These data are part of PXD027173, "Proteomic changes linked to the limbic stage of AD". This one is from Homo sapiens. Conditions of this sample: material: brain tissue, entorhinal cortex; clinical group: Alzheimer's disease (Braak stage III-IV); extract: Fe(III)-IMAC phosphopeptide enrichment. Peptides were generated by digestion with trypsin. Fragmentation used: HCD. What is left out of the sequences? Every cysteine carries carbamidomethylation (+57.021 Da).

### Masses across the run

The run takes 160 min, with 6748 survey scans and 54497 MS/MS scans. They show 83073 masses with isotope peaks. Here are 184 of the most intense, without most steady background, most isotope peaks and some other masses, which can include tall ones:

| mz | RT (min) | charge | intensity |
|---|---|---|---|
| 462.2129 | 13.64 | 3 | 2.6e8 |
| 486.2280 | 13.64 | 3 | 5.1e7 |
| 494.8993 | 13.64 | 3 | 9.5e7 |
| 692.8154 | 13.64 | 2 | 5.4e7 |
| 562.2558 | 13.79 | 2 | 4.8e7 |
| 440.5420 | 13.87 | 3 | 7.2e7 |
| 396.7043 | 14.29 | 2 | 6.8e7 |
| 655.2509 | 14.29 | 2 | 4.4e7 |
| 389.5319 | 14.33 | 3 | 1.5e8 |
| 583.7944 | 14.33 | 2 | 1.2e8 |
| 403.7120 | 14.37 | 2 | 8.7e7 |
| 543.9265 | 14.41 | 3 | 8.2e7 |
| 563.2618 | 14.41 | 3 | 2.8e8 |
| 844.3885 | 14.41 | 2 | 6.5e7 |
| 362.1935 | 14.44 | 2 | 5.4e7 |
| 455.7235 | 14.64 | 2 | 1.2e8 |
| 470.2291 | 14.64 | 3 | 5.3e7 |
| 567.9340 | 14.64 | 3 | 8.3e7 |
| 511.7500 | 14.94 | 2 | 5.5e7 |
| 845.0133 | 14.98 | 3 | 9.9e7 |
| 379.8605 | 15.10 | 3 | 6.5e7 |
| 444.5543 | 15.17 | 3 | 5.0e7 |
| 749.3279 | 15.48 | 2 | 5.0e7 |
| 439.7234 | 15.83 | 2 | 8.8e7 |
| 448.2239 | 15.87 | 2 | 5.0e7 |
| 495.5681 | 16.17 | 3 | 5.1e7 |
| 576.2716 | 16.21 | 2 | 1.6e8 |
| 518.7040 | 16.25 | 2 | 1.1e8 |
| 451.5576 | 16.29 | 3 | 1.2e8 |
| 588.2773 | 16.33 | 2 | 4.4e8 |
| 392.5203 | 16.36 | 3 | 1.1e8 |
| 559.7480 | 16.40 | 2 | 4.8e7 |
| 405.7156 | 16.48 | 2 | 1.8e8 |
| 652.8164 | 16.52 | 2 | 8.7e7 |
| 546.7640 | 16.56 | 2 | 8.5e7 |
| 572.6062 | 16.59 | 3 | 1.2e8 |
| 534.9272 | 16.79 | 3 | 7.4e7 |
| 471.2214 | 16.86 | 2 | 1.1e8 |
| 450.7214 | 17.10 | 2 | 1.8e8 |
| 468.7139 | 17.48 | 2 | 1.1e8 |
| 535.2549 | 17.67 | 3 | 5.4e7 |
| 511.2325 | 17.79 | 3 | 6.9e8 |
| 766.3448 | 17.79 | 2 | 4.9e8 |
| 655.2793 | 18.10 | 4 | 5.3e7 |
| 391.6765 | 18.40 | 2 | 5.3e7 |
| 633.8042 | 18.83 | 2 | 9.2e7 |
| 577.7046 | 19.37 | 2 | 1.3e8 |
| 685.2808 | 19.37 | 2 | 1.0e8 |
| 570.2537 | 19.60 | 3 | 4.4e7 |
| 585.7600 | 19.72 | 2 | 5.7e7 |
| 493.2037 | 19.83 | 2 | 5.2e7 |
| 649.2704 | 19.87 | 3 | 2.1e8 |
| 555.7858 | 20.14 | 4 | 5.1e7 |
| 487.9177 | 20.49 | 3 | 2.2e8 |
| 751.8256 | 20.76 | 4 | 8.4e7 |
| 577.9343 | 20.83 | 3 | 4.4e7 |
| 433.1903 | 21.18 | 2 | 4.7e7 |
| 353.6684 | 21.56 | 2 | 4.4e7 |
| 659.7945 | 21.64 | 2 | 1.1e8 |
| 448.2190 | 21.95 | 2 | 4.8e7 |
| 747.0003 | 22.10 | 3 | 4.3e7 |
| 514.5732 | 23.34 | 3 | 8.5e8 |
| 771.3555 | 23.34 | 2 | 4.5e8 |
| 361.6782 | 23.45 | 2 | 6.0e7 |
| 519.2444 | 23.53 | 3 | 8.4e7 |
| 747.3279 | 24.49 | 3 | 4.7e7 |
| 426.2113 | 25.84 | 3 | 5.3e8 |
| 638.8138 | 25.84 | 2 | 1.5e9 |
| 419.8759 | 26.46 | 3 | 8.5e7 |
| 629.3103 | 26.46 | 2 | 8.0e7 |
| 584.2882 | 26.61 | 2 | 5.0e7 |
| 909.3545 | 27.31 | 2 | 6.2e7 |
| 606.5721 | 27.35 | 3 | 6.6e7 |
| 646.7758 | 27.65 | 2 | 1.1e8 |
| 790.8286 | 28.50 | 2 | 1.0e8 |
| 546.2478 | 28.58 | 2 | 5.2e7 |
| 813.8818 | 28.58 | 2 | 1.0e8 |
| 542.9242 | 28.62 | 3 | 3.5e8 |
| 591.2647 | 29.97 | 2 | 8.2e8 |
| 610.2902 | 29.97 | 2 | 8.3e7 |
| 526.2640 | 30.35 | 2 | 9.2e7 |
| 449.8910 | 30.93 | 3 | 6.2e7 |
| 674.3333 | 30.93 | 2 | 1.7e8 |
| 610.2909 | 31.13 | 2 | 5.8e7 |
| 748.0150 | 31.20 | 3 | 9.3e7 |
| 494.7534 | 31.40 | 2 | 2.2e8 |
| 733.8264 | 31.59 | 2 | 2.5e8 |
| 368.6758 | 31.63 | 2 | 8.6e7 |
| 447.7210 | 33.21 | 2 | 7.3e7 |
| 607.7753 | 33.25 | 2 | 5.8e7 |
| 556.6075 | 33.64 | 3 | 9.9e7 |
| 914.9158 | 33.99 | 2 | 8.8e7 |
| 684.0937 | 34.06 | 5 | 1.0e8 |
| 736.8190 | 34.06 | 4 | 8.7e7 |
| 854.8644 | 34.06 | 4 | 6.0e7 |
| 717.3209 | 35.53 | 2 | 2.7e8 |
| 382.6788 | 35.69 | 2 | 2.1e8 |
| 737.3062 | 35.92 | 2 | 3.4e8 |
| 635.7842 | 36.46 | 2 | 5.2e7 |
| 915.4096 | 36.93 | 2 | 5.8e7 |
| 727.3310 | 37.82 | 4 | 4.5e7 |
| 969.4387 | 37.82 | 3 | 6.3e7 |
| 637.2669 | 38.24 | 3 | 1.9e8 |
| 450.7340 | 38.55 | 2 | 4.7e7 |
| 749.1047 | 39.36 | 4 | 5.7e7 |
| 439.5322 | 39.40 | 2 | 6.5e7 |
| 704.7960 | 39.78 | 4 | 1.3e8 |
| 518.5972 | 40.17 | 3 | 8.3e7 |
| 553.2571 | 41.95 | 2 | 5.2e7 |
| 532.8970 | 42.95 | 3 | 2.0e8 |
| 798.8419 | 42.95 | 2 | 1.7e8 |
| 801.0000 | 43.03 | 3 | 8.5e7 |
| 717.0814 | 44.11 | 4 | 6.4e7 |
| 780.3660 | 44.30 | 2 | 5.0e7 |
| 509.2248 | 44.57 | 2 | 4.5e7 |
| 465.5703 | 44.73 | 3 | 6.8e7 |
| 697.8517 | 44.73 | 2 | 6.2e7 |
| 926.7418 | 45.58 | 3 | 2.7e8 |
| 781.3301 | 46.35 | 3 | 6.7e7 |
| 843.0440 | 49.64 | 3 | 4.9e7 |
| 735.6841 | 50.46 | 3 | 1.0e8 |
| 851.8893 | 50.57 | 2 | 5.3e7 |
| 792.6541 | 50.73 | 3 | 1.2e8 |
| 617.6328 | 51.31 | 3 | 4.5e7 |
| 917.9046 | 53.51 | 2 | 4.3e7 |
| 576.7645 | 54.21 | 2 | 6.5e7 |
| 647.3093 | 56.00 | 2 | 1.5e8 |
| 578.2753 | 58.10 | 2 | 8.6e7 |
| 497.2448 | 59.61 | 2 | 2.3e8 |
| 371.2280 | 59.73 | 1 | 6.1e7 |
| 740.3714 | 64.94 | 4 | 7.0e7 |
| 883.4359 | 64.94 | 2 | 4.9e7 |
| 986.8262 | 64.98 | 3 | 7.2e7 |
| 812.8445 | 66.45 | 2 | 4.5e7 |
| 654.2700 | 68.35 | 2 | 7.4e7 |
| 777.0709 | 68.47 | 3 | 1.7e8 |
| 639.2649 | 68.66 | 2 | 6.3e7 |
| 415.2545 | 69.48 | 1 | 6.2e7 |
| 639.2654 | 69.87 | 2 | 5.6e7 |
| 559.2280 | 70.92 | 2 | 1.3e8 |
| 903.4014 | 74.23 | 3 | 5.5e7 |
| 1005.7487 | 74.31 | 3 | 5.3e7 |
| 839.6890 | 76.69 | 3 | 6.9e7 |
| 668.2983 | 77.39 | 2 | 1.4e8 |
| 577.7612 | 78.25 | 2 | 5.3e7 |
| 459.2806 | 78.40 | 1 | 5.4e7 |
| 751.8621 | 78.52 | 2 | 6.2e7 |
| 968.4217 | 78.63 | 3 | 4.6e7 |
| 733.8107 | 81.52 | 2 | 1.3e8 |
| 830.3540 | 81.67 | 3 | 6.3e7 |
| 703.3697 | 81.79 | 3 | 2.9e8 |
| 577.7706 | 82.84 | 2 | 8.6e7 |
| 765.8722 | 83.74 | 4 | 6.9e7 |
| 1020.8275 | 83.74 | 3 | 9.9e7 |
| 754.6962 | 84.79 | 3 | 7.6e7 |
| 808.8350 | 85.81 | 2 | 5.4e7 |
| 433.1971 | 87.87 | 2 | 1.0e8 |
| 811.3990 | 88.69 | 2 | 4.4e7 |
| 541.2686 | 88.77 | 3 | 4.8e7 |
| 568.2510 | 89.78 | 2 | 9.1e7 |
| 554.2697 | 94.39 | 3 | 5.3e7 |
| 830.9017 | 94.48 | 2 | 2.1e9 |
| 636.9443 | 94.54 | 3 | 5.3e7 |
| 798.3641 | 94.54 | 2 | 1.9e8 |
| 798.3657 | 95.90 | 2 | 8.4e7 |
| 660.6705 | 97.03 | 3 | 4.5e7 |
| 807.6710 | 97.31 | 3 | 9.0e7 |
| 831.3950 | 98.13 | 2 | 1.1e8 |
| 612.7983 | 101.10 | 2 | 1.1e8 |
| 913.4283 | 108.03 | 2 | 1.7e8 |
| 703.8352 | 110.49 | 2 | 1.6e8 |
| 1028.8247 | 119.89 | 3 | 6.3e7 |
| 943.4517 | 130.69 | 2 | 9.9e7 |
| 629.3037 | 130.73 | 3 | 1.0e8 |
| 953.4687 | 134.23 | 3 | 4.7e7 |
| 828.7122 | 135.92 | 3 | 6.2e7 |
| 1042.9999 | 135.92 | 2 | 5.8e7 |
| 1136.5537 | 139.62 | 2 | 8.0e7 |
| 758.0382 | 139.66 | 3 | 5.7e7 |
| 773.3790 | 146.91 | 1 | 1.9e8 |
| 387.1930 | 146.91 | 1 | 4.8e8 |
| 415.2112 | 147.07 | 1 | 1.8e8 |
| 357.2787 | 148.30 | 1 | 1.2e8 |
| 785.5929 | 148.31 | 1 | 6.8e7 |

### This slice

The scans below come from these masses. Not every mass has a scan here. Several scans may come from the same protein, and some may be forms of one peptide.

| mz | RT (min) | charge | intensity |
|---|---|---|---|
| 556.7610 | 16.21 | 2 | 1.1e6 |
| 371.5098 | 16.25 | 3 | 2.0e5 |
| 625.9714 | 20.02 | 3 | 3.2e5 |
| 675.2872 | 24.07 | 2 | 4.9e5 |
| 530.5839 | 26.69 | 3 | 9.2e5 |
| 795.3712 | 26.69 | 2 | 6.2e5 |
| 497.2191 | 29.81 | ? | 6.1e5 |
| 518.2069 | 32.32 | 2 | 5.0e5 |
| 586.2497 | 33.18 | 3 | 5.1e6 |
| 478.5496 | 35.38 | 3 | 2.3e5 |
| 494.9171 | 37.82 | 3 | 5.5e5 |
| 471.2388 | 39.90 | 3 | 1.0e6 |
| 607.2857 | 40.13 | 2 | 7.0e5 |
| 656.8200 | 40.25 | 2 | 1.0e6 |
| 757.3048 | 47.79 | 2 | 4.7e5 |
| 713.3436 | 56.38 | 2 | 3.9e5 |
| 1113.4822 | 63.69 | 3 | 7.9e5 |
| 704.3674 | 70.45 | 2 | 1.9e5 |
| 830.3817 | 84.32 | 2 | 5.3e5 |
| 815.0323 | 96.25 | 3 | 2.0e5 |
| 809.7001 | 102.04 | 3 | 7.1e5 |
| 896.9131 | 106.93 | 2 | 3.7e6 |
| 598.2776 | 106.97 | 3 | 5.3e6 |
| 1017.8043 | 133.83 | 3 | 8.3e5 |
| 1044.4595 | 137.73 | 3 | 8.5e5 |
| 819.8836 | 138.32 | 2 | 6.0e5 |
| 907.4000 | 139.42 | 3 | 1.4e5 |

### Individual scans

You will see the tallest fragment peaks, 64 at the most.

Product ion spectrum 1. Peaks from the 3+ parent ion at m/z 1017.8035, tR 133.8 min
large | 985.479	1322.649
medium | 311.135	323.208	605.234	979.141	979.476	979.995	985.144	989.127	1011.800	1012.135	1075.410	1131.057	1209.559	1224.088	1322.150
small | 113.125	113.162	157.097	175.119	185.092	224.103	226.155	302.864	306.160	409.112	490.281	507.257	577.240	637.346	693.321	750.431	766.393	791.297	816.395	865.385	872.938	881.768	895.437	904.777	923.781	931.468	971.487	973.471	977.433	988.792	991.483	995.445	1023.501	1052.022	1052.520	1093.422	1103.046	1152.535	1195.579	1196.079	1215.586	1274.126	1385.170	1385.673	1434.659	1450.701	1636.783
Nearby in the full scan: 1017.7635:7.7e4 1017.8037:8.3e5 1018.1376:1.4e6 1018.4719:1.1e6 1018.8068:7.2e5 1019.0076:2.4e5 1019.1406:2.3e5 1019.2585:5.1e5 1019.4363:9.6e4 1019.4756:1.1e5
Interpretation: SPGS(+79.97)PVGEGTGSPPKWQIGEQEFEALMR (confidence 90%) or S(+79.97)PGSPVGEGTGSPPKWQIGEQEFEALMR (confidence 5%)
Source protein: Alpha-adducin (ADD1, P35611)
Labelled peaks (first sequence):
157.097,a(2)
175.119,y(1)
185.092,b(2)
224.103,b(3)-18
226.155,internal PK
306.160,y(2)
311.135,b(4)-98
323.208,internal PPK
409.112,b(4)
490.281,y(4)
507.257,b(6)-98
577.240,a(6)
605.234,b(6)
637.346,internal PPKWQ
693.321,b(8)-98
750.431,internal PPKWQI
766.393,y(6)
791.297,b(8)
816.395,b(17)-98^2
865.385,b(17)^2
872.938,b(18)-98^2
895.437,y(7)
931.468,y(15)^2
971.487,y(16)-17^2
979.995,y(16)^2
985.144,precursor-98^3
985.479,precursor-98^3 M+1
988.792,y(27)^3
989.127,y(27)^3 M+1
995.445,b(12)-98
1011.800,precursor-18^3
1012.135,precursor-17^3
1023.501,y(8)
1052.022,y(18)^2
1052.520,y(18)^2 M+1
1075.410,b(12)-18
1093.422,b(12)
1131.057,y(20)^2
1152.535,y(9)
1195.579,y(21)^2
1196.079,y(21)^2 M+1
1209.559,y(10)
1215.586,y(22)-17^2
1224.088,y(22)^2
1322.150,y(24)^2
1322.649,y(11)
1385.170,y(26)-98^2
1385.673,y(26)-98^2 M+1
1450.701,y(12)
1636.783,y(13)

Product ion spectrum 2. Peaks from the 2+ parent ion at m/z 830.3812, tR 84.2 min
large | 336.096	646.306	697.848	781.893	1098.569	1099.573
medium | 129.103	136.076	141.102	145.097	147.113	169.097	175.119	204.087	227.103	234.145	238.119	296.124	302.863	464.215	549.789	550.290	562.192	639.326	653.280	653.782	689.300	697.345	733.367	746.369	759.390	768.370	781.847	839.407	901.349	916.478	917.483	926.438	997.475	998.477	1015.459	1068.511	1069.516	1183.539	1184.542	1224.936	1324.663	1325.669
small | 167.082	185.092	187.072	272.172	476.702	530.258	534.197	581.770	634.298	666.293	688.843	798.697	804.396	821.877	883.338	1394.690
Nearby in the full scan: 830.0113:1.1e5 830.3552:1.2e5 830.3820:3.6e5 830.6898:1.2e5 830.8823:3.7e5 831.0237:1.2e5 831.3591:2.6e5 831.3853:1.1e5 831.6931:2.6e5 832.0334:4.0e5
Interpretation: PAS(+79.97)PEPELLPEADSK (confidence 99%)
Source protein: Kinesin-like protein KIF1A (KIF1A, Q12756)
Labelled peaks:
129.103,y(1)-18
141.102,a(2)
147.113,y(1)
169.097,b(2)
234.145,y(2)
238.119,b(3)-98
336.096,b(3)
464.215,b(5)-98
534.197,a(5)
549.789,y(10)^2
562.192,b(5)
646.306,y(6)
697.345,y(13)-98^2
759.390,y(7)
781.847,y(14)^2
916.478,b(9)-98
1098.569,y(10)
1324.663,y(12)

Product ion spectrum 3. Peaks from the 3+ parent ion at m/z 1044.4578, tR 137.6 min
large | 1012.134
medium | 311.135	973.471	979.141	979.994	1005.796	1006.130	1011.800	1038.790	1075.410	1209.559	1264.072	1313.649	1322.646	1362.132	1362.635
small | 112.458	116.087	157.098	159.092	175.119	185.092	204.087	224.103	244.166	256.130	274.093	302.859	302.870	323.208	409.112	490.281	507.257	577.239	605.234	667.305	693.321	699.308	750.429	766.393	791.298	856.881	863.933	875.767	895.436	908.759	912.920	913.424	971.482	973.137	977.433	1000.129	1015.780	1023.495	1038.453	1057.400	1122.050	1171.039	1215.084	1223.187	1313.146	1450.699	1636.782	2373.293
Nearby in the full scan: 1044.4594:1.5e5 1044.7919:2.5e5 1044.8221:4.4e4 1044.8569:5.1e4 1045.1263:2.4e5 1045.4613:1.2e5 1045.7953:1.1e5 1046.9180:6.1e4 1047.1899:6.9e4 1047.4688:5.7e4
Relative to scan 1, this peptide measures about 79.96 Da heavier. Recurring here: that scan's y(6), y(7), y(8), y(10), y(11), y(12), y(13) and y(16)^2. Shifted by that mass, divided by the ion's charge: scan 1's y(20)^2 to 1171.039, y(22)^2 to 1264.072, y(24)^2 to 1362.132.
Interpretation: SPGS(+79.97)PVGEGTGS(+79.97)PPKWQIGEQEFEALMR (confidence 65%) or SPGS(+79.97)PVGEGT(+79.97)GSPPKWQIGEQEFEALMR (confidence 15%) or S(+79.97)PGSPVGEGTGS(+79.97)PPKWQIGEQEFEALMR (confidence 15%)
Source protein: Alpha-adducin (ADD1, P35611)
Labelled peaks (first sequence):
157.098,a(2)
159.092,imm. W
175.119,y(1)
185.092,b(2)
224.103,b(3)-18
311.135,b(4)-98
323.208,internal PPK
409.112,b(4)
490.281,y(4)
507.257,b(6)-98
577.239,a(6)
605.234,b(6)
693.321,b(8)-98
699.308,b(15)-98^2
750.429,internal PPKWQI
766.393,y(6)
791.298,b(8)
895.436,y(7)
912.920,b(18)-98^2
913.424,b(18)-98^2 M+1
971.482,y(16)-17^2
979.994,y(16)^2
1011.800,precursor-98^3
1012.134,precursor-98^3 M+1
1023.495,y(8)
1038.453,precursor-18^3
1038.790,precursor-17^3
1075.410,b(12)-98
1122.050,y(20)-98^2
1171.039,y(20)^2
1209.559,y(10)
1215.084,y(22)-98^2
1264.072,y(22)^2
1313.146,y(24)-98^2
1313.649,y(24)-98^2 M+1
1322.646,y(11)
1362.132,y(24)^2
1362.635,y(24)^2 M+1
1450.699,y(12)
1636.782,y(13)

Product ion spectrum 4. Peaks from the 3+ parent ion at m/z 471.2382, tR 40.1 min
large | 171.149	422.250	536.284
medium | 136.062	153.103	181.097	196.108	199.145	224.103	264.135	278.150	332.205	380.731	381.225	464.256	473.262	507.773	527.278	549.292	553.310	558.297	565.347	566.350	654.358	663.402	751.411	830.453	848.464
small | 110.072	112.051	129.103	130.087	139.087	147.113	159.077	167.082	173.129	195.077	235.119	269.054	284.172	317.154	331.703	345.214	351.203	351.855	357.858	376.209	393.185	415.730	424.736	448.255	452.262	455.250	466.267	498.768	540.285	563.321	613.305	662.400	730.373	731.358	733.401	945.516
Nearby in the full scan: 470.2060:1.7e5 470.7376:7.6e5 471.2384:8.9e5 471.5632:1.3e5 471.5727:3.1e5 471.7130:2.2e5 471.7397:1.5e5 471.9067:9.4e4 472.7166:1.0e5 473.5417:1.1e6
Interpretation: VVTS(+79.97)PPPTTAPHK (confidence 98%)
Source protein: Alpha-adducin (ADD1, P35611)
Labelled peaks:
110.072,imm. H
129.103,y(1)-18
130.087,y(1)-17
147.113,y(1)
171.149,a(2)
199.145,b(2)
235.119,internal PH
269.054,internal TS(+79.97)
284.172,y(2)
376.209,y(7)^2
381.225,y(3)
415.730,y(8)-18^2
424.736,y(8)^2
452.262,y(4)
464.256,y(9)-18^2
466.267,b(5)-98
473.262,y(9)^2
507.773,y(10)-98^2
536.284,y(5)-17
553.310,y(5)
558.297,y(11)-98^2
563.321,b(6)-98
654.358,y(6)
733.401,y(7)-18
751.411,y(7)
830.453,y(8)-18
848.464,y(8)
945.516,y(9)

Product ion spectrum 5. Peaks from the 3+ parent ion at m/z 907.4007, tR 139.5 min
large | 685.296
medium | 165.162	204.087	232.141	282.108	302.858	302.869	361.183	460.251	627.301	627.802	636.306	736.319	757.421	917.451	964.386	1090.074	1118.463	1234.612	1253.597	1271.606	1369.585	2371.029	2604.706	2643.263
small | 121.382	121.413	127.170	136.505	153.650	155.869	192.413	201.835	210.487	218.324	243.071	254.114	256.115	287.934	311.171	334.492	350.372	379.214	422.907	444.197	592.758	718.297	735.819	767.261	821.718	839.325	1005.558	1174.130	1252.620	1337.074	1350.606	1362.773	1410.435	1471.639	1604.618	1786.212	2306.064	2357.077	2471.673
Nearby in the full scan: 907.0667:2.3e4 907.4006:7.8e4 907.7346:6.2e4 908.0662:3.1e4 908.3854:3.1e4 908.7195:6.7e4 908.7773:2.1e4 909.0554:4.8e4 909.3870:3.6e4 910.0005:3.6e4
Interpretation: DPSMS(+79.97)PLGVATLTPSS(+79.97)TCPSLVEGR selected as M+1 (confidence 40%) or DPSMS(+79.97)PLGVATLTPSST(+79.97)CPSLVEGR selected as M+1 (confidence 15%) or DPSMS(+79.97)PLGVATLTPS(+79.97)STCPSLVEGR selected as M+1 (confidence 15%) or DPS(+79.97)MSPLGVATLTPSS(+79.97)TCPSLVEGR selected as M+1 (confidence 10%) or another sequence or form (confidence 20%)
Source protein: Kinesin-like protein KIF1A (KIF1A, Q12756), if the peptide is right
Labelled peaks (first sequence):
232.141,y(2)
282.108,b(3)-18
361.183,y(3)
379.214,y(7)^2
460.251,y(4)
636.306,y(12)-98^2
685.296,y(12)^2
735.819,y(13)^2
736.319,y(13)^2 M+1
757.421,y(7)
917.451,y(8)
964.386,b(9)
1118.463,b(11)-18
1252.620,b(13)-98
1253.597,y(24)-98^2
1271.606,y(12)-98
1350.606,b(13)
1369.585,y(12)

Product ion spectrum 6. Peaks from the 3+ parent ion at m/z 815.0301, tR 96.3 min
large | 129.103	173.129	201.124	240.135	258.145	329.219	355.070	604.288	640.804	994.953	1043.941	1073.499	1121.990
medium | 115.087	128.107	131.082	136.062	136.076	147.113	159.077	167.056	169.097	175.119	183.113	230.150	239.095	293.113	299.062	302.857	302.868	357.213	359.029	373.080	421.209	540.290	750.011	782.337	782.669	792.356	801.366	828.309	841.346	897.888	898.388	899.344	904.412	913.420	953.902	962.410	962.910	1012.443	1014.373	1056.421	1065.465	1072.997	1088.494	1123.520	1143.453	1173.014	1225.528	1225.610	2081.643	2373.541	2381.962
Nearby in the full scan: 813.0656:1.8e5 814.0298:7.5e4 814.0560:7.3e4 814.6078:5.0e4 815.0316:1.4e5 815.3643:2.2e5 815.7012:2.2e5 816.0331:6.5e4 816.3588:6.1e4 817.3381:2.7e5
Interpretation: VTGVYELSLCHVADAGS(+79.97)PGM(+15.99)QR (confidence 99%)
Source protein: Kinesin-like protein KIF1A (KIF1A, Q12756)
Labelled peaks:
131.082,internal TG-28
136.076,imm. Y
159.077,internal TG
173.129,a(2)
175.119,y(1)
183.113,b(2)-18
201.124,b(2)
230.150,a(3)
240.135,b(3)-18
258.145,b(3)
293.113,internal YE
329.219,a(4)
357.213,b(4)
421.209,internal TGVY
540.290,y(5)-64
604.288,y(5)
792.356,y(15)-98^2
801.366,y(8)-98
828.309,y(7)
841.346,y(15)^2
897.888,y(16)^2
898.388,y(16)^2 M+1
899.344,y(8)
913.420,y(17)-98^2
953.902,y(17)-17^2
962.410,y(17)^2
962.910,y(17)^2 M+1
994.953,y(18)-98^2
1014.373,y(9)
1043.941,y(18)^2
1072.997,y(20)-98^2
1121.990,y(20)^2
1123.520,y(21)-98^2

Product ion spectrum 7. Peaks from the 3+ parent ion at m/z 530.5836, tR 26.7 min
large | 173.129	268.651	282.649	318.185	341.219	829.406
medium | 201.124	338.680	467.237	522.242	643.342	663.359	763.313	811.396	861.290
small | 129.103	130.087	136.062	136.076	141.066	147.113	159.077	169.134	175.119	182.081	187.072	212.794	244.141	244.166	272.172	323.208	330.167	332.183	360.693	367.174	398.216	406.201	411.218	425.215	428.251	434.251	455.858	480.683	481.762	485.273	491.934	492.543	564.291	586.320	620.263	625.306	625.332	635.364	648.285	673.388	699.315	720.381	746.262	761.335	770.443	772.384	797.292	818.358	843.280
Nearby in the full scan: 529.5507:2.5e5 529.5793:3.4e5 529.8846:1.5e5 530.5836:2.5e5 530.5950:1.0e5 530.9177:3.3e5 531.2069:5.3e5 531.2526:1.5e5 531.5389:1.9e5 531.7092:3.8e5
Interpretation: RSPGS(+79.97)PVGEGTGSPPK (confidence 99%)
Source protein: Alpha-adducin (ADD1, P35611)
Labelled peaks:
129.103,y(1)-18
130.087,y(1)-17
147.113,y(1)
244.141,b(2)
244.166,y(2)
282.649,b(6)-98^2
323.208,y(3)-18
332.183,b(7)-98^2
341.219,y(3)
360.693,b(8)-98^2
398.216,b(4)
406.201,y(9)-18^2
425.215,b(9)-98^2
428.251,y(4)
467.237,b(5)-98
485.273,y(5)
564.291,b(6)-98
586.320,y(6)
625.332,y(7)-18
643.342,y(7)
663.359,b(7)-98
720.381,b(8)-98
761.335,b(7)
772.384,y(8)
811.396,y(9)-18
818.358,b(8)
829.406,y(9)

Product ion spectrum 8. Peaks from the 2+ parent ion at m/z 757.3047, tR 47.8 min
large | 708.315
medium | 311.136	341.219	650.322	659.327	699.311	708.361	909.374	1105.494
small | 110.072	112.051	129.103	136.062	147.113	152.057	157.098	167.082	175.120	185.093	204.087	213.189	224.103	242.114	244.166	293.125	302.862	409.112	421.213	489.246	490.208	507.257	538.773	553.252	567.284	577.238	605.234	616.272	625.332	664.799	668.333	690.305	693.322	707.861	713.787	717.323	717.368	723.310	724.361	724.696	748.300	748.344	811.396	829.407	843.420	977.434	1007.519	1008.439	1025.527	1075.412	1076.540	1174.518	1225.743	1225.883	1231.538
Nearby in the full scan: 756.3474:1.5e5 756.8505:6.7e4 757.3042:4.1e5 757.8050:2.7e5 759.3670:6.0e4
Relative to scan 7, this peptide measures about 76.13 Da lighter. Shared peaks include scan 7's y(1), y(2) and y(3).
Interpretation: SPGS(+79.97)PVGEGTGS(+79.97)PPK (confidence 95%) or SPGS(+79.97)PVGEGT(+79.97)GSPPK (confidence 5%)
Source protein: Alpha-adducin (ADD1, P35611)
Labelled peaks (first sequence):
129.103,y(1)-18
147.113,y(1)
157.098,a(2)
167.082,b(2)-18
185.093,b(2)
224.103,b(3)-18
242.114,b(3)
244.166,y(2)
311.136,b(4)-98
341.219,y(3)
409.112,b(4)
490.208,y(4)-18
507.257,b(6)-98
553.252,y(11)^2
577.238,a(6)
605.234,b(6)
616.272,y(13)-98^2
625.332,y(7)-98
664.799,y(14)-98^2
693.322,b(8)-98
708.315,precursor-98^2
713.787,y(14)^2
723.310,y(7)
748.300,precursor-18^2
811.396,y(9)-98
909.374,y(9)
1007.519,y(11)-98
1008.439,y(10)
1075.412,b(12)-98
1105.494,y(11)
1174.518,y(12)-98
1231.538,y(13)-98

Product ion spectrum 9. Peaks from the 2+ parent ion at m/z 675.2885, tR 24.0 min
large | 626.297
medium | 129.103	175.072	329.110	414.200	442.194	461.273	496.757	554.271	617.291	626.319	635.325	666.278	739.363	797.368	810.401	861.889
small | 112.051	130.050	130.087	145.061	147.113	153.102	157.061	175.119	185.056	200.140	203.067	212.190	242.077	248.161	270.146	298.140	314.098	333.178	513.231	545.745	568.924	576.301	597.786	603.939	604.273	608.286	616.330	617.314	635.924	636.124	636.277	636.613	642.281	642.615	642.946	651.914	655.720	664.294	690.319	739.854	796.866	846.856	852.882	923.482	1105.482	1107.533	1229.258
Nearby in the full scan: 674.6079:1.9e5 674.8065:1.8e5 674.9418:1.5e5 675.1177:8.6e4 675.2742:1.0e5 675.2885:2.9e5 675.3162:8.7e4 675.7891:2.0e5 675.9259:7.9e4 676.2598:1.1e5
Interpretation: GSDS(+79.97)IAYDKGEK (confidence 99%)
Source protein: Alpha-adducin (ADD1, P35611)
Labelled peaks:
129.103,y(1)-18
130.087,y(1)-17
145.061,b(2)
147.113,y(1)
175.072,internal SD-28
185.056,internal SD-18
203.067,internal SD
242.077,b(3)-18
329.110,b(4)-98
333.178,y(3)
442.194,b(5)-98
461.273,y(4)
496.757,y(9)-98^2
513.231,b(6)-98
545.745,y(9)^2
554.271,y(10)-98^2
576.301,y(5)
597.786,y(11)-98^2
626.297,precursor-98^2
666.278,precursor-18^2
739.363,y(6)
810.401,y(7)
923.482,y(8)
1105.482,b(11)-98
1107.533,y(10)-98

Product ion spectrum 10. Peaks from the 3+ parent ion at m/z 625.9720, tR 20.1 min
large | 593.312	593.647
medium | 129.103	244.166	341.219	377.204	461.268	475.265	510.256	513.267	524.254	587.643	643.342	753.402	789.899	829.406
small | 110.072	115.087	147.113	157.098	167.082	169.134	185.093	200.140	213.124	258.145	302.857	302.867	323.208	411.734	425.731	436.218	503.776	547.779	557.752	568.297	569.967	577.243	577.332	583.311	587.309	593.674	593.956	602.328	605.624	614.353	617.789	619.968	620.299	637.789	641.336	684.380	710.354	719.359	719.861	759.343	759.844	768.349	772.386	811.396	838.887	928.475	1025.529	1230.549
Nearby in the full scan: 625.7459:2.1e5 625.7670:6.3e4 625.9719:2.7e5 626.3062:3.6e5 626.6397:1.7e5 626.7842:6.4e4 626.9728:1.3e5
Compared with scan 7, this peptide measures about 286.17 Da heavier. Recurring here: scan 7's y(1), y(2), y(3), y(7), y(8) and y(9). Shifted by that mass: scan 7's b(4) to 684.380 (b(7) here).
Interpretation: AKSRSPGS(+79.97)PVGEGTGSPPK (confidence 95%)
Source protein: Alpha-adducin (ADD1, P35611)
Labelled peaks:
129.103,y(1)-18
147.113,y(1)
157.098,internal VG
167.082,internal SP-18
185.093,internal SP
200.140,b(2)
244.166,y(2)
323.208,y(3)-18
341.219,y(3)
377.204,b(8)-98^2
425.731,b(9)-98^2
475.265,b(10)-98^2
503.776,b(11)-98^2
513.267,y(11)^2
524.254,b(10)^2
547.779,y(12)-98^2
568.297,b(12)-98^2
593.312,precursor-98^3
593.647,precursor-98^3 M+1
619.968,precursor-18^3
620.299,precursor-17^3
643.342,y(7)
684.380,b(7)
719.359,b(16)-98^2
719.861,b(16)-98^2 M+1
753.402,b(8)-98
759.343,b(16)-18^2
759.844,b(16)-18^2 M+1
768.349,b(16)^2
772.386,y(8)
789.899,y(17)-98^2
811.396,y(9)-18
829.406,y(9)
838.887,y(17)^2
928.475,y(10)
1025.529,y(11)

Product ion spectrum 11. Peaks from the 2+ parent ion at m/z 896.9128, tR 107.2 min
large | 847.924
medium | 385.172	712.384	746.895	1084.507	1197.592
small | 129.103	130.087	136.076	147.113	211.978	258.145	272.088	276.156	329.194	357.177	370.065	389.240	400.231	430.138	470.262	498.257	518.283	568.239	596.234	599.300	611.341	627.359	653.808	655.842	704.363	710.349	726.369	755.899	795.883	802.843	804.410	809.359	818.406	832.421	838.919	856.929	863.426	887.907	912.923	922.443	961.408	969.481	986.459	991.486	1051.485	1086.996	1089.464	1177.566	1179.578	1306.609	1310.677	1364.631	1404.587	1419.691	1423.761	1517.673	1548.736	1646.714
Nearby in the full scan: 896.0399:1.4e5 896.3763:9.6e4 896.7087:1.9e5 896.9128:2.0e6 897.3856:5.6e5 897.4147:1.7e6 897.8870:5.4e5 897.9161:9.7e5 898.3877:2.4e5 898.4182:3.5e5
Interpretation: SDS(+79.97)LILDHQWELEK (confidence 99%)
Source protein: Kinesin-like protein KIF1A (KIF1A, Q12756)
Labelled peaks:
129.103,y(1)-18
130.087,y(1)-17
147.113,y(1)
258.145,y(2)-18
272.088,b(3)-98
276.156,y(2)
370.065,b(3)
385.172,b(4)-98
389.240,y(3)
498.257,b(5)-98
518.283,y(4)
568.239,a(5)
596.234,b(5)
599.300,y(9)^2
611.341,b(6)-98
653.808,b(11)-98^2
655.842,y(10)^2
704.363,y(5)
710.349,b(12)-98^2
712.384,y(11)^2
726.369,b(7)-98
746.895,y(12)-98^2
795.883,y(12)^2
804.410,y(13)-98^2
832.421,y(6)
847.924,precursor-98^2
863.426,b(8)-98
887.907,precursor-18^2
961.408,b(8)
969.481,y(7)
991.486,b(9)-98
1084.507,y(8)
1089.464,b(9)
1177.566,b(10)-98
1179.578,y(9)-18
1197.592,y(9)
1306.609,b(11)-98
1310.677,y(10)
1404.587,b(11)
1419.691,b(12)-98
1423.761,y(11)
1517.673,b(12)
1548.736,b(13)-98
1646.714,b(13)

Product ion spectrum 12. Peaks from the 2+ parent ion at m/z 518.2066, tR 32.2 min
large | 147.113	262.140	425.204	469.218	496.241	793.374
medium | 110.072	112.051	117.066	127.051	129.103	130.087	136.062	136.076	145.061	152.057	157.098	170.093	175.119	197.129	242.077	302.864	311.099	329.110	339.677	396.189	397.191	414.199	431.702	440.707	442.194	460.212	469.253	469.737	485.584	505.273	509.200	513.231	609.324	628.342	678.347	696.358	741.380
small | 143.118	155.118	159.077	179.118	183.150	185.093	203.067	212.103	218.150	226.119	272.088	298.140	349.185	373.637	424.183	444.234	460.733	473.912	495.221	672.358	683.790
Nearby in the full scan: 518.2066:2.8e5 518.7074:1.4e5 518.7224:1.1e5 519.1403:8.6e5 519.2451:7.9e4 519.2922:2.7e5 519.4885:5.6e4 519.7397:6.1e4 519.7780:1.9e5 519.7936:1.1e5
Against scan 9, the neutral mass is about 314.16 Da lighter. The peaks in common include that scan's b(2) and y(1). Shifted by that mass: that scan's y(5) to 262.140 (y(2) here), y(6) to 425.204 (y(3) here), y(7) to 496.241 (y(4) here), y(8) to 609.324 (y(5) here).
Interpretation: GSDS(+79.97)IAYDK (confidence 95%) or GS(+79.97)DSIAYDK (confidence 5%)
Source protein: Alpha-adducin (ADD1, P35611)
Labelled peaks (first sequence):
117.066,a(2)
127.051,b(2)-18
129.103,y(1)-18
130.087,y(1)-17
136.076,imm. Y
145.061,b(2)
147.113,y(1)
203.067,internal SD
242.077,b(3)-18
262.140,y(2)
329.110,b(4)-98
339.677,y(6)-98^2
397.191,y(7)-98^2
425.204,y(3)
440.707,y(8)-98^2
442.194,b(5)-98
469.218,precursor-98^2
496.241,y(4)
509.200,precursor-18^2
513.231,b(6)-98
609.324,y(5)
678.347,y(6)-98
793.374,y(7)-98

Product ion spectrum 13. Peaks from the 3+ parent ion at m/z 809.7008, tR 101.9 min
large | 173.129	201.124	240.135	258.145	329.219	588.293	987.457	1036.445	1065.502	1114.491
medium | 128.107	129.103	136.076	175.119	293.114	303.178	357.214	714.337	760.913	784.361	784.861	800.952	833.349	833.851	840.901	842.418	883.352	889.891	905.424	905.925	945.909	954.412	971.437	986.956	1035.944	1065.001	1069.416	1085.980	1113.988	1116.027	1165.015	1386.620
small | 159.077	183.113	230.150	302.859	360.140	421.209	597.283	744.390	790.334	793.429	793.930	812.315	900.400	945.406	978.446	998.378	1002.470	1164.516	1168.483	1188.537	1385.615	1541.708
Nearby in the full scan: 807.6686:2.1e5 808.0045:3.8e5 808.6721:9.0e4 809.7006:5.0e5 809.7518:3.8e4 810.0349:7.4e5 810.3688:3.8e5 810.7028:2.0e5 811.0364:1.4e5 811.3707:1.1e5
Compared with scan 6, this peptide measures about 15.99 Da lighter. Recurring here: that scan's b(2), b(3), b(4) and y(1). Shifted by that mass, divided by the ion's charge: scan 6's y(5) to 588.293, y(7) to 812.315, y(8) to 883.352, y(9) to 998.378, y(15)^2 to 833.349.
Interpretation: VTGVYELSLCHVADAGS(+79.97)PGMQR (confidence 99%)
Source protein: Kinesin-like protein KIF1A (KIF1A, Q12756)
Labelled peaks:
136.076,imm. Y
159.077,internal TG
173.129,a(2)
175.119,y(1)
183.113,b(2)-18
201.124,b(2)
230.150,a(3)
240.135,b(3)-18
258.145,b(3)
293.114,internal YE
303.178,y(2)
329.219,a(4)
357.214,b(4)
421.209,internal TGVY
588.293,y(5)
714.337,y(7)-98
744.390,b(7)-18
784.361,y(15)-98^2
784.861,y(15)-98^2 M+1
812.315,y(7)
833.349,y(15)^2
833.851,y(15)^2 M+1
840.901,y(16)-98^2
883.352,y(8)
889.891,y(16)^2
900.400,y(9)-98
905.424,y(17)-98^2
905.925,y(17)-98^2 M+1
945.406,y(17)-18^2
945.909,y(17)-18^2 M+1
954.412,y(17)^2
971.437,y(10)-98
986.956,y(18)-98^2
987.457,y(18)-98^2 M+1
998.378,y(9)
1035.944,y(18)^2
1036.445,y(18)^2 M+1
1065.001,y(20)-98^2
1065.502,y(20)-98^2 M+1
1069.416,y(10)
1113.988,y(20)^2
1164.516,y(21)^2
1165.015,y(21)^2 M+1
1168.483,y(11)

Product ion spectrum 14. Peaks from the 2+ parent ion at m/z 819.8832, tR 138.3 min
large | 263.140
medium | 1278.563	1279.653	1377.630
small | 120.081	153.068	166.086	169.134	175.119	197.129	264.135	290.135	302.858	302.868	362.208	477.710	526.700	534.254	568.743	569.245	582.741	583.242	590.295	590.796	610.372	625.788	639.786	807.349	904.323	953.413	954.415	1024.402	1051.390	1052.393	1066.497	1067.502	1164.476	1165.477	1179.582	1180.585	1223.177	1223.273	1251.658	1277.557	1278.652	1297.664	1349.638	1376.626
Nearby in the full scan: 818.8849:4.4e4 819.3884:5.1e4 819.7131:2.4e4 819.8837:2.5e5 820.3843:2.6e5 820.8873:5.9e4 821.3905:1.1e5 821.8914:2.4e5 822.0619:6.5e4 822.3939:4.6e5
Interpretation: VNS(+79.97)EQEHFLIVPF (confidence 99%)
Source protein: Alpha-adducin (ADD1, P35611)
Labelled peaks:
120.081,imm. F
166.086,y(1)
169.134,internal VP-28
197.129,internal VP
263.140,y(2)
362.208,y(3)
582.741,b(9)^2
583.242,b(9)^2 M+1
590.295,b(10)-98^2
904.323,b(7)
953.413,b(8)-98
1051.390,b(8)
1066.497,b(9)-98
1164.476,b(9)
1179.582,b(10)-98
1277.557,b(10)
1278.652,b(11)-98
1376.626,b(11)

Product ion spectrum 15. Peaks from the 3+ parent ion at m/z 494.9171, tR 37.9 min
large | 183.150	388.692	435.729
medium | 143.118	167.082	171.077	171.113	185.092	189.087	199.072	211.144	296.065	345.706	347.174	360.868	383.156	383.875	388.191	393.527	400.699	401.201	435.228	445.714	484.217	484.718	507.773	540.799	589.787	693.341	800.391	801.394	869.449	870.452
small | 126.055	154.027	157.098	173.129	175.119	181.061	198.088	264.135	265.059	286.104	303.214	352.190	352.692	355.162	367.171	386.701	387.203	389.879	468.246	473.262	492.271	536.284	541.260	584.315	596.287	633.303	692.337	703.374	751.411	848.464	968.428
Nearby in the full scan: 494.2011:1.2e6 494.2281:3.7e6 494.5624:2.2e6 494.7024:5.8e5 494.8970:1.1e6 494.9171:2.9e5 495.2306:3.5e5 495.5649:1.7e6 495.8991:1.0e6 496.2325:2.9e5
Interpretation: AVVTS(+79.97)PPPTTAPHK (confidence 35%) or another sequence or form (confidence 65%)
Source protein: Alpha-adducin (ADD1, P35611), if the peptide is right
Labelled peaks:
143.118,a(2)
171.113,b(2)
435.228,y(4)-17
473.262,y(9)^2
507.773,y(10)-98^2
536.284,y(5)-17
751.411,y(7)
848.464,y(8)

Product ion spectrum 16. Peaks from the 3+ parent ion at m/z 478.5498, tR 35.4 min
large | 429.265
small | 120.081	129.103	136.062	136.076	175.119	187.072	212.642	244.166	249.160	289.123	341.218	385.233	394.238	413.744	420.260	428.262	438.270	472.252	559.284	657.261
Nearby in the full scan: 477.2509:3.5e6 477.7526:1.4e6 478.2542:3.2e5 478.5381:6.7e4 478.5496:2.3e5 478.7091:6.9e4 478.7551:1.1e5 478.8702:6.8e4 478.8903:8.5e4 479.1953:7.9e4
Interpretation: SPGSPVGEGTGS(+79.97)PPK (confidence 25%) or SPGS(+79.97)PVGEGTGSPPK (confidence 15%) or S(+79.97)PGSPVGEGTGSPPK (confidence 15%) or another sequence or form (confidence 45%)
Source protein: Alpha-adducin (ADD1, P35611), if the peptide is right
Labelled peaks (first sequence):
129.103,y(1)-18
244.166,y(2)
341.218,y(3)

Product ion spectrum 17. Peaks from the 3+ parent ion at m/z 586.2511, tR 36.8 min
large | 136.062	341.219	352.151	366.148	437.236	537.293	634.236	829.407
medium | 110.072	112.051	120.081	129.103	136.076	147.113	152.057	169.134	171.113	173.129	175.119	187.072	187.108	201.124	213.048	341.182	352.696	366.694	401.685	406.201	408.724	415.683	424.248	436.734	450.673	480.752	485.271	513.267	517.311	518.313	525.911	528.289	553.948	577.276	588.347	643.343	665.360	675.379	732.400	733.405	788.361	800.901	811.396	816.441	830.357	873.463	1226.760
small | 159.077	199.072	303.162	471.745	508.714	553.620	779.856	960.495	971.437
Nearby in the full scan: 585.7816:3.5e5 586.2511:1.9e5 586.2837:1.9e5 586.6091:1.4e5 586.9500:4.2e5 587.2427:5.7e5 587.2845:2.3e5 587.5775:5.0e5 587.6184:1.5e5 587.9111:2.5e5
Interpretation: SRS(+79.97)PGS(+79.97)PVGEGTGSPPK (confidence 50%) or S(+79.97)RSPGS(+79.97)PVGEGTGSPPK (confidence 20%) or S(+79.97)RS(+79.97)PGSPVGEGTGSPPK (confidence 20%)
Source protein: Alpha-adducin (ADD1, P35611)
Labelled peaks (first sequence):
129.103,y(1)-18
147.113,y(1)
171.113,y(3)^2
341.219,y(3)
366.148,b(7)-98^2
406.201,y(9)-18^2
415.683,b(8)-98^2
485.271,y(5)
508.714,b(10)-98^2
513.267,y(11)^2
634.236,b(6)-98
643.343,y(7)
811.396,y(9)-18
829.407,y(9)
830.357,b(8)-98

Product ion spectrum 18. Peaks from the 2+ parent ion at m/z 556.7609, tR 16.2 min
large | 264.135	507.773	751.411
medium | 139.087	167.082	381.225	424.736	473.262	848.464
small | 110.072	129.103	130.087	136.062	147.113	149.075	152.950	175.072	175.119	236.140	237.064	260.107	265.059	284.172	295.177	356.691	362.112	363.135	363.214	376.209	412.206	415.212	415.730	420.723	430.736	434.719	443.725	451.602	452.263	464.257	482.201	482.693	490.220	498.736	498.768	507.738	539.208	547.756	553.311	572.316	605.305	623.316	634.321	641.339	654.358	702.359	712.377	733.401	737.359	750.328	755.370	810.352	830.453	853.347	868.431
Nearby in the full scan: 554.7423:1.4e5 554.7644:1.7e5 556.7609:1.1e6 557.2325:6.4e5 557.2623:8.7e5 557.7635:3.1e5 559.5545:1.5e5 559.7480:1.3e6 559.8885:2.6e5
Against scan 4, this peptide measures about 299.19 Da lighter. Shared peaks include that scan's y(4), y(5), y(6), y(7), y(7)^2, y(8), y(8)^2 and y(9)^2.
Interpretation: S(+79.97)PPPTTAPHK (confidence 99%)
Source protein: Alpha-adducin (ADD1, P35611)
Labelled peaks:
110.072,imm. H
129.103,y(1)-18
130.087,y(1)-17
147.113,y(1)
167.082,b(2)-98
237.064,a(2)
264.135,b(3)-98
265.059,b(2)
284.172,y(2)
362.112,b(3)
363.214,y(3)-18
376.209,y(7)^2
381.225,y(3)
415.730,y(8)-18^2
424.736,y(8)^2
434.719,b(9)-98^2
452.263,y(4)
464.257,y(9)-18^2
473.262,y(9)^2
507.773,precursor-98^2
547.756,precursor-18^2
553.311,y(5)
605.305,internal PTTAPH
634.321,b(7)-98
654.358,y(6)
733.401,y(7)-18
751.411,y(7)
830.453,y(8)-18
848.464,y(8)
868.431,b(9)-98

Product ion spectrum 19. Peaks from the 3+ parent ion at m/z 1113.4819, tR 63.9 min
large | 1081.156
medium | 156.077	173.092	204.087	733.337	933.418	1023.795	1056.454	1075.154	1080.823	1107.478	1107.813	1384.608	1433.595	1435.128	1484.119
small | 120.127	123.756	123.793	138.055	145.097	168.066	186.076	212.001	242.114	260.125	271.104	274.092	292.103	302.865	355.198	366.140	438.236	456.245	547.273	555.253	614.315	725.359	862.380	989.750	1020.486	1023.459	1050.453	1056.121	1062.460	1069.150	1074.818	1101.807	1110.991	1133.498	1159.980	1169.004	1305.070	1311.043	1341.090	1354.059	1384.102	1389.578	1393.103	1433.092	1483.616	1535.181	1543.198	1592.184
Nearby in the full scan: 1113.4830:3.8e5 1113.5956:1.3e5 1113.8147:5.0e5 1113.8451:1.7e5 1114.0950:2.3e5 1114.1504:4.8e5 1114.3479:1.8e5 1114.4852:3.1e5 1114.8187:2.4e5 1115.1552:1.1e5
Interpretation: DAPWTASSSEKAPDM(+15.99)SSSEEFPS(+79.97)FGAQVAPK selected as M+1 (confidence 15%) or NCTYTQVQTRSADEPMTTFVVCNECGNR (confidence 10%) or DAPWTASSSEKAPDM(+15.99)SSS(+79.97)EEFPSFGAQVAPK selected as M+1 (confidence 5%) or another sequence or form (confidence 70%)
Source protein: Vigilin (HDLBP, Q00341), if the peptide is right
Labelled peaks (first sequence):
1107.478,precursor-17^3
1107.813,precursor-17^3 M+1
1305.070,y(24)^2
1384.102,y(26)^2
1384.608,y(26)^2 M+1

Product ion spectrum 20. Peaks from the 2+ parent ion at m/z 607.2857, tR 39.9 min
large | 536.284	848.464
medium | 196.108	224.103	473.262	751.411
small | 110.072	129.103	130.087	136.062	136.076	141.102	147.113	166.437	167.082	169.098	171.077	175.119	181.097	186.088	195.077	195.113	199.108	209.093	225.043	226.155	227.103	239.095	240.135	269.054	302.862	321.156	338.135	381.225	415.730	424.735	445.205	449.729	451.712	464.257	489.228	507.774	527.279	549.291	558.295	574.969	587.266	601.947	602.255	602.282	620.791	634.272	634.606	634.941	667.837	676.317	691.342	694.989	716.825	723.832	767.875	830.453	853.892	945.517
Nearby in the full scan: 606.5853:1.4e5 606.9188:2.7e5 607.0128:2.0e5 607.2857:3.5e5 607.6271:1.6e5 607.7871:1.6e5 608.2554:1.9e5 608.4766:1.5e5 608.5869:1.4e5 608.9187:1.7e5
Compared with scan 18, the neutral mass is about 101.05 Da heavier. Shared peaks include that scan's y(1), y(3), y(7), y(8), y(8)^2 and y(9)^2.
Interpretation: TS(+79.97)PPPTTAPHK (confidence 95%)
Source protein: Alpha-adducin (ADD1, P35611)
Labelled peaks:
110.072,imm. H
129.103,y(1)-18
130.087,y(1)-17
141.102,internal AP-28
147.113,y(1)
169.098,internal AP
171.077,b(2)-98
181.097,internal PT-18
195.113,internal PP
199.108,internal PT
269.054,b(2)
381.225,y(3)
415.730,y(8)-18^2
424.735,y(8)^2
464.257,y(9)-18^2
473.262,y(9)^2
507.774,y(10)-98^2
536.284,y(5)-17
558.295,precursor-98^2
751.411,y(7)
830.453,y(8)-18
848.464,y(8)
945.517,y(9)

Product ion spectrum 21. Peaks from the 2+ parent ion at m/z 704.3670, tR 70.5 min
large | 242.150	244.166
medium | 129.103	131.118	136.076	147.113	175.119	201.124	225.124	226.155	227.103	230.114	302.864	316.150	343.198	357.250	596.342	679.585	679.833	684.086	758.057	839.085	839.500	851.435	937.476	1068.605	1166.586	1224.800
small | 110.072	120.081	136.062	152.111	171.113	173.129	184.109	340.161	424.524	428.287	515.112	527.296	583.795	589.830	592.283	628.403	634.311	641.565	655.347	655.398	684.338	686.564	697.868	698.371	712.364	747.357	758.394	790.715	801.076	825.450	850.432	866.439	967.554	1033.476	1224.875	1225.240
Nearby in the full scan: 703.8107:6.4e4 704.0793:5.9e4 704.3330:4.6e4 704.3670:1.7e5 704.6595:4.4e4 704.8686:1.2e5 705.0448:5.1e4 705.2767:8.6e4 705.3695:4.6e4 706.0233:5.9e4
Interpretation: LQTQAS(+79.97)ATVAIPK (confidence 95%)
Source protein: Vigilin (HDLBP, Q00341)
Labelled peaks:
129.103,y(1)-18
147.113,y(1)
171.113,internal VA
173.129,internal TV-28
201.124,internal TV
225.124,b(2)-17
226.155,y(2)-18
230.114,internal QT
242.150,b(2)
244.166,y(2)
343.198,b(3)
357.250,y(3)
428.287,y(4)
583.795,y(11)^2
628.403,y(6)
839.500,y(9)-98
866.439,y(8)
937.476,y(9)
967.554,y(10)-98
1033.476,b(10)-18
1068.605,y(11)-98
1166.586,y(11)

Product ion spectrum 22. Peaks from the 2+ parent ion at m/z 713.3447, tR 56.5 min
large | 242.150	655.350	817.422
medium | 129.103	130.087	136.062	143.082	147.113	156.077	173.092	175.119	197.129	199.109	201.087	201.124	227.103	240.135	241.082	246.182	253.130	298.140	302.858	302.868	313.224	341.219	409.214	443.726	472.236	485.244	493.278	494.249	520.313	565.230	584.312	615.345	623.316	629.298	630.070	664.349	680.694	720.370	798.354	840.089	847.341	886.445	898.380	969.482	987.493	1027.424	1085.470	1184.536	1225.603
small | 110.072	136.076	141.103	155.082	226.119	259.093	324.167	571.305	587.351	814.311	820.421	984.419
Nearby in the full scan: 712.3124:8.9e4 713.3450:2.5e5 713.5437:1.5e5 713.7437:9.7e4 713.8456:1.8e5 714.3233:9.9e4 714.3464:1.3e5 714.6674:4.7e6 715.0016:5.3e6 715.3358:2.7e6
Interpretation: AAVVTS(+79.97)PPPTTAPH (confidence 99%)
Source protein: Alpha-adducin (ADD1, P35611)
Labelled peaks:
110.072,imm. H
143.082,b(2)
156.077,y(1)
242.150,b(3)
253.130,y(2)
313.224,a(4)
324.167,y(3)
341.219,b(4)
409.214,y(8)^2
443.726,y(9)-98^2
494.249,y(10)-98^2
623.316,y(6)
664.349,precursor-98^2
720.370,y(7)
817.422,y(8)
886.445,y(9)-98
984.419,y(9)
987.493,y(10)-98
1085.470,y(10)
1184.536,y(11)

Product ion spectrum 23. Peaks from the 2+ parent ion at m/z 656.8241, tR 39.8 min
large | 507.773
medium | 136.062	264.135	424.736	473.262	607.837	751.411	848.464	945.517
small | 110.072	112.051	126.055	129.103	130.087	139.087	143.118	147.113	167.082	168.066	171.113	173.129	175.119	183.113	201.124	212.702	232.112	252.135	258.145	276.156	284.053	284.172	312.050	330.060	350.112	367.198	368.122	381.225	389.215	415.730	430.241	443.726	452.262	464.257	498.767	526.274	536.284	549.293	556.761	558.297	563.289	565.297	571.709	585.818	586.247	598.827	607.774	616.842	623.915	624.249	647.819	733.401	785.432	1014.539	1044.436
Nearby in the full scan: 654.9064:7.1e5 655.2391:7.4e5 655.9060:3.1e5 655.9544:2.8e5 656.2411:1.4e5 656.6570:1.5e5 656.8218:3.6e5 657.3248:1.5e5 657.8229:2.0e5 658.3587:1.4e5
Against scan 4, this peptide measures about 99.06 Da lighter. Recurring here: that scan's y(2), y(3), y(4), y(7), y(8), y(8)^2, y(9) and y(9)^2.
Interpretation: VTS(+79.97)PPPTTAPHK (confidence 90%)
Source protein: Alpha-adducin (ADD1, P35611)
Labelled peaks:
110.072,imm. H
129.103,y(1)-18
130.087,y(1)-17
147.113,y(1)
173.129,a(2)
183.113,b(2)-18
201.124,b(2)
284.172,y(2)
350.112,b(3)-18
367.198,b(4)-98
368.122,b(3)
381.225,y(3)
415.730,y(8)-18^2
424.736,y(8)^2
452.262,y(4)
473.262,y(9)^2
507.773,y(10)-98^2
536.284,y(5)-17
556.761,y(10)^2
558.297,y(11)-98^2
565.297,internal PPPTTA
607.837,precursor-98^2
647.819,precursor-18^2
733.401,y(7)-18
751.411,y(7)
848.464,y(8)
945.517,y(9)
1014.539,y(10)-98

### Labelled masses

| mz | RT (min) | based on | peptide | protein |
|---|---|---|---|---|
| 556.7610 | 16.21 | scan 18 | S(+79.97)PPPTTAPHK | ADD1 |
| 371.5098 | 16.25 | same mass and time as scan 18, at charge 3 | S(+79.97)PPPTTAPHK | ADD1 |
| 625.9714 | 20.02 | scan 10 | AKSRSPGS(+79.97)PVGEGTGSPPK | ADD1 |
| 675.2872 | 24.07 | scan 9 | GSDS(+79.97)IAYDKGEK | ADD1 |
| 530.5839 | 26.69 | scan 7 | RSPGS(+79.97)PVGEGTGSPPK | ADD1 |
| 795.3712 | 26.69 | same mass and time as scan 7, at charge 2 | RSPGS(+79.97)PVGEGTGSPPK | ADD1 |
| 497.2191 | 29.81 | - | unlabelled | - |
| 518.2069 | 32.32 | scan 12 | GSDS(+79.97)IAYDK (site uncertain) | ADD1 |
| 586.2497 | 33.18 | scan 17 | SRS(+79.97)PGS(+79.97)PVGEGTGSPPK (site uncertain) | ADD1 |
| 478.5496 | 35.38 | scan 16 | SPGSPVGEGTGS(+79.97)PPK (only a guess) | ADD1, if the peptide is right |
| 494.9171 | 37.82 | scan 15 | AVVTS(+79.97)PPPTTAPHK (only a guess) | ADD1, if the peptide is right |
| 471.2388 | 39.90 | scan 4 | VVTS(+79.97)PPPTTAPHK | ADD1 |
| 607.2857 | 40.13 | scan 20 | TS(+79.97)PPPTTAPHK | ADD1 |
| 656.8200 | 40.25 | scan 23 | VTS(+79.97)PPPTTAPHK | ADD1 |
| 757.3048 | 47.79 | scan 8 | SPGS(+79.97)PVGEGTGS(+79.97)PPK (site uncertain) | ADD1 |
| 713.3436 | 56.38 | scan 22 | AAVVTS(+79.97)PPPTTAPH | ADD1 |
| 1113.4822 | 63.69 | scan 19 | DAPWTASSSEKAPDM(+15.99)SSSEEFPS(+79.97)FGAQVAPK selected as M+1 (only a guess) | HDLBP, if the peptide is right |
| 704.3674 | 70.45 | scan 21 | LQTQAS(+79.97)ATVAIPK | HDLBP |
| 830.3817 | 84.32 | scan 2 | PAS(+79.97)PEPELLPEADSK | KIF1A |
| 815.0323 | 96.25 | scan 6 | VTGVYELSLCHVADAGS(+79.97)PGM(+15.99)QR | KIF1A |
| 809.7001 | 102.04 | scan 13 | VTGVYELSLCHVADAGS(+79.97)PGMQR | KIF1A |
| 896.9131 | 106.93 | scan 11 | SDS(+79.97)LILDHQWELEK | KIF1A |
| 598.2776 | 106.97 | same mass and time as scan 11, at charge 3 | SDS(+79.97)LILDHQWELEK | KIF1A |
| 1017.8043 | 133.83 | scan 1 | SPGS(+79.97)PVGEGTGSPPKWQIGEQEFEALMR (site uncertain) | ADD1 |
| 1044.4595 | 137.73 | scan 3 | SPGS(+79.97)PVGEGTGS(+79.97)PPKWQIGEQEFEALMR (site uncertain) | ADD1 |
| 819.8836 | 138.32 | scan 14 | VNS(+79.97)EQEHFLIVPF | ADD1 |
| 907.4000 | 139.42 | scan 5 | DPSMS(+79.97)PLGVATLTPSS(+79.97)TCPSLVEGR selected as M+1 (only a guess) | KIF1A, if the peptide is right |

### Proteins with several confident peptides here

- Scans 1, 3, 4, 7, 8, 9, 10, 12, 14, 17, 18, 20, 22 and 23: 13 peptides of Alpha-adducin (ADD1, P35611). These scans cover residues 7-21, 132-143, 173-185 and 351-382 of its 737 residues. Scans 15 and 16 may belong here too.
- Scans 2, 6, 11 and 13: 3 peptides of Kinesin-like protein KIF1A (KIF1A, Q12756). These scans cover residues 1321-1342, 1368-1381 and 1530-1544 of its 1690 residues. Scan 5 may belong here too.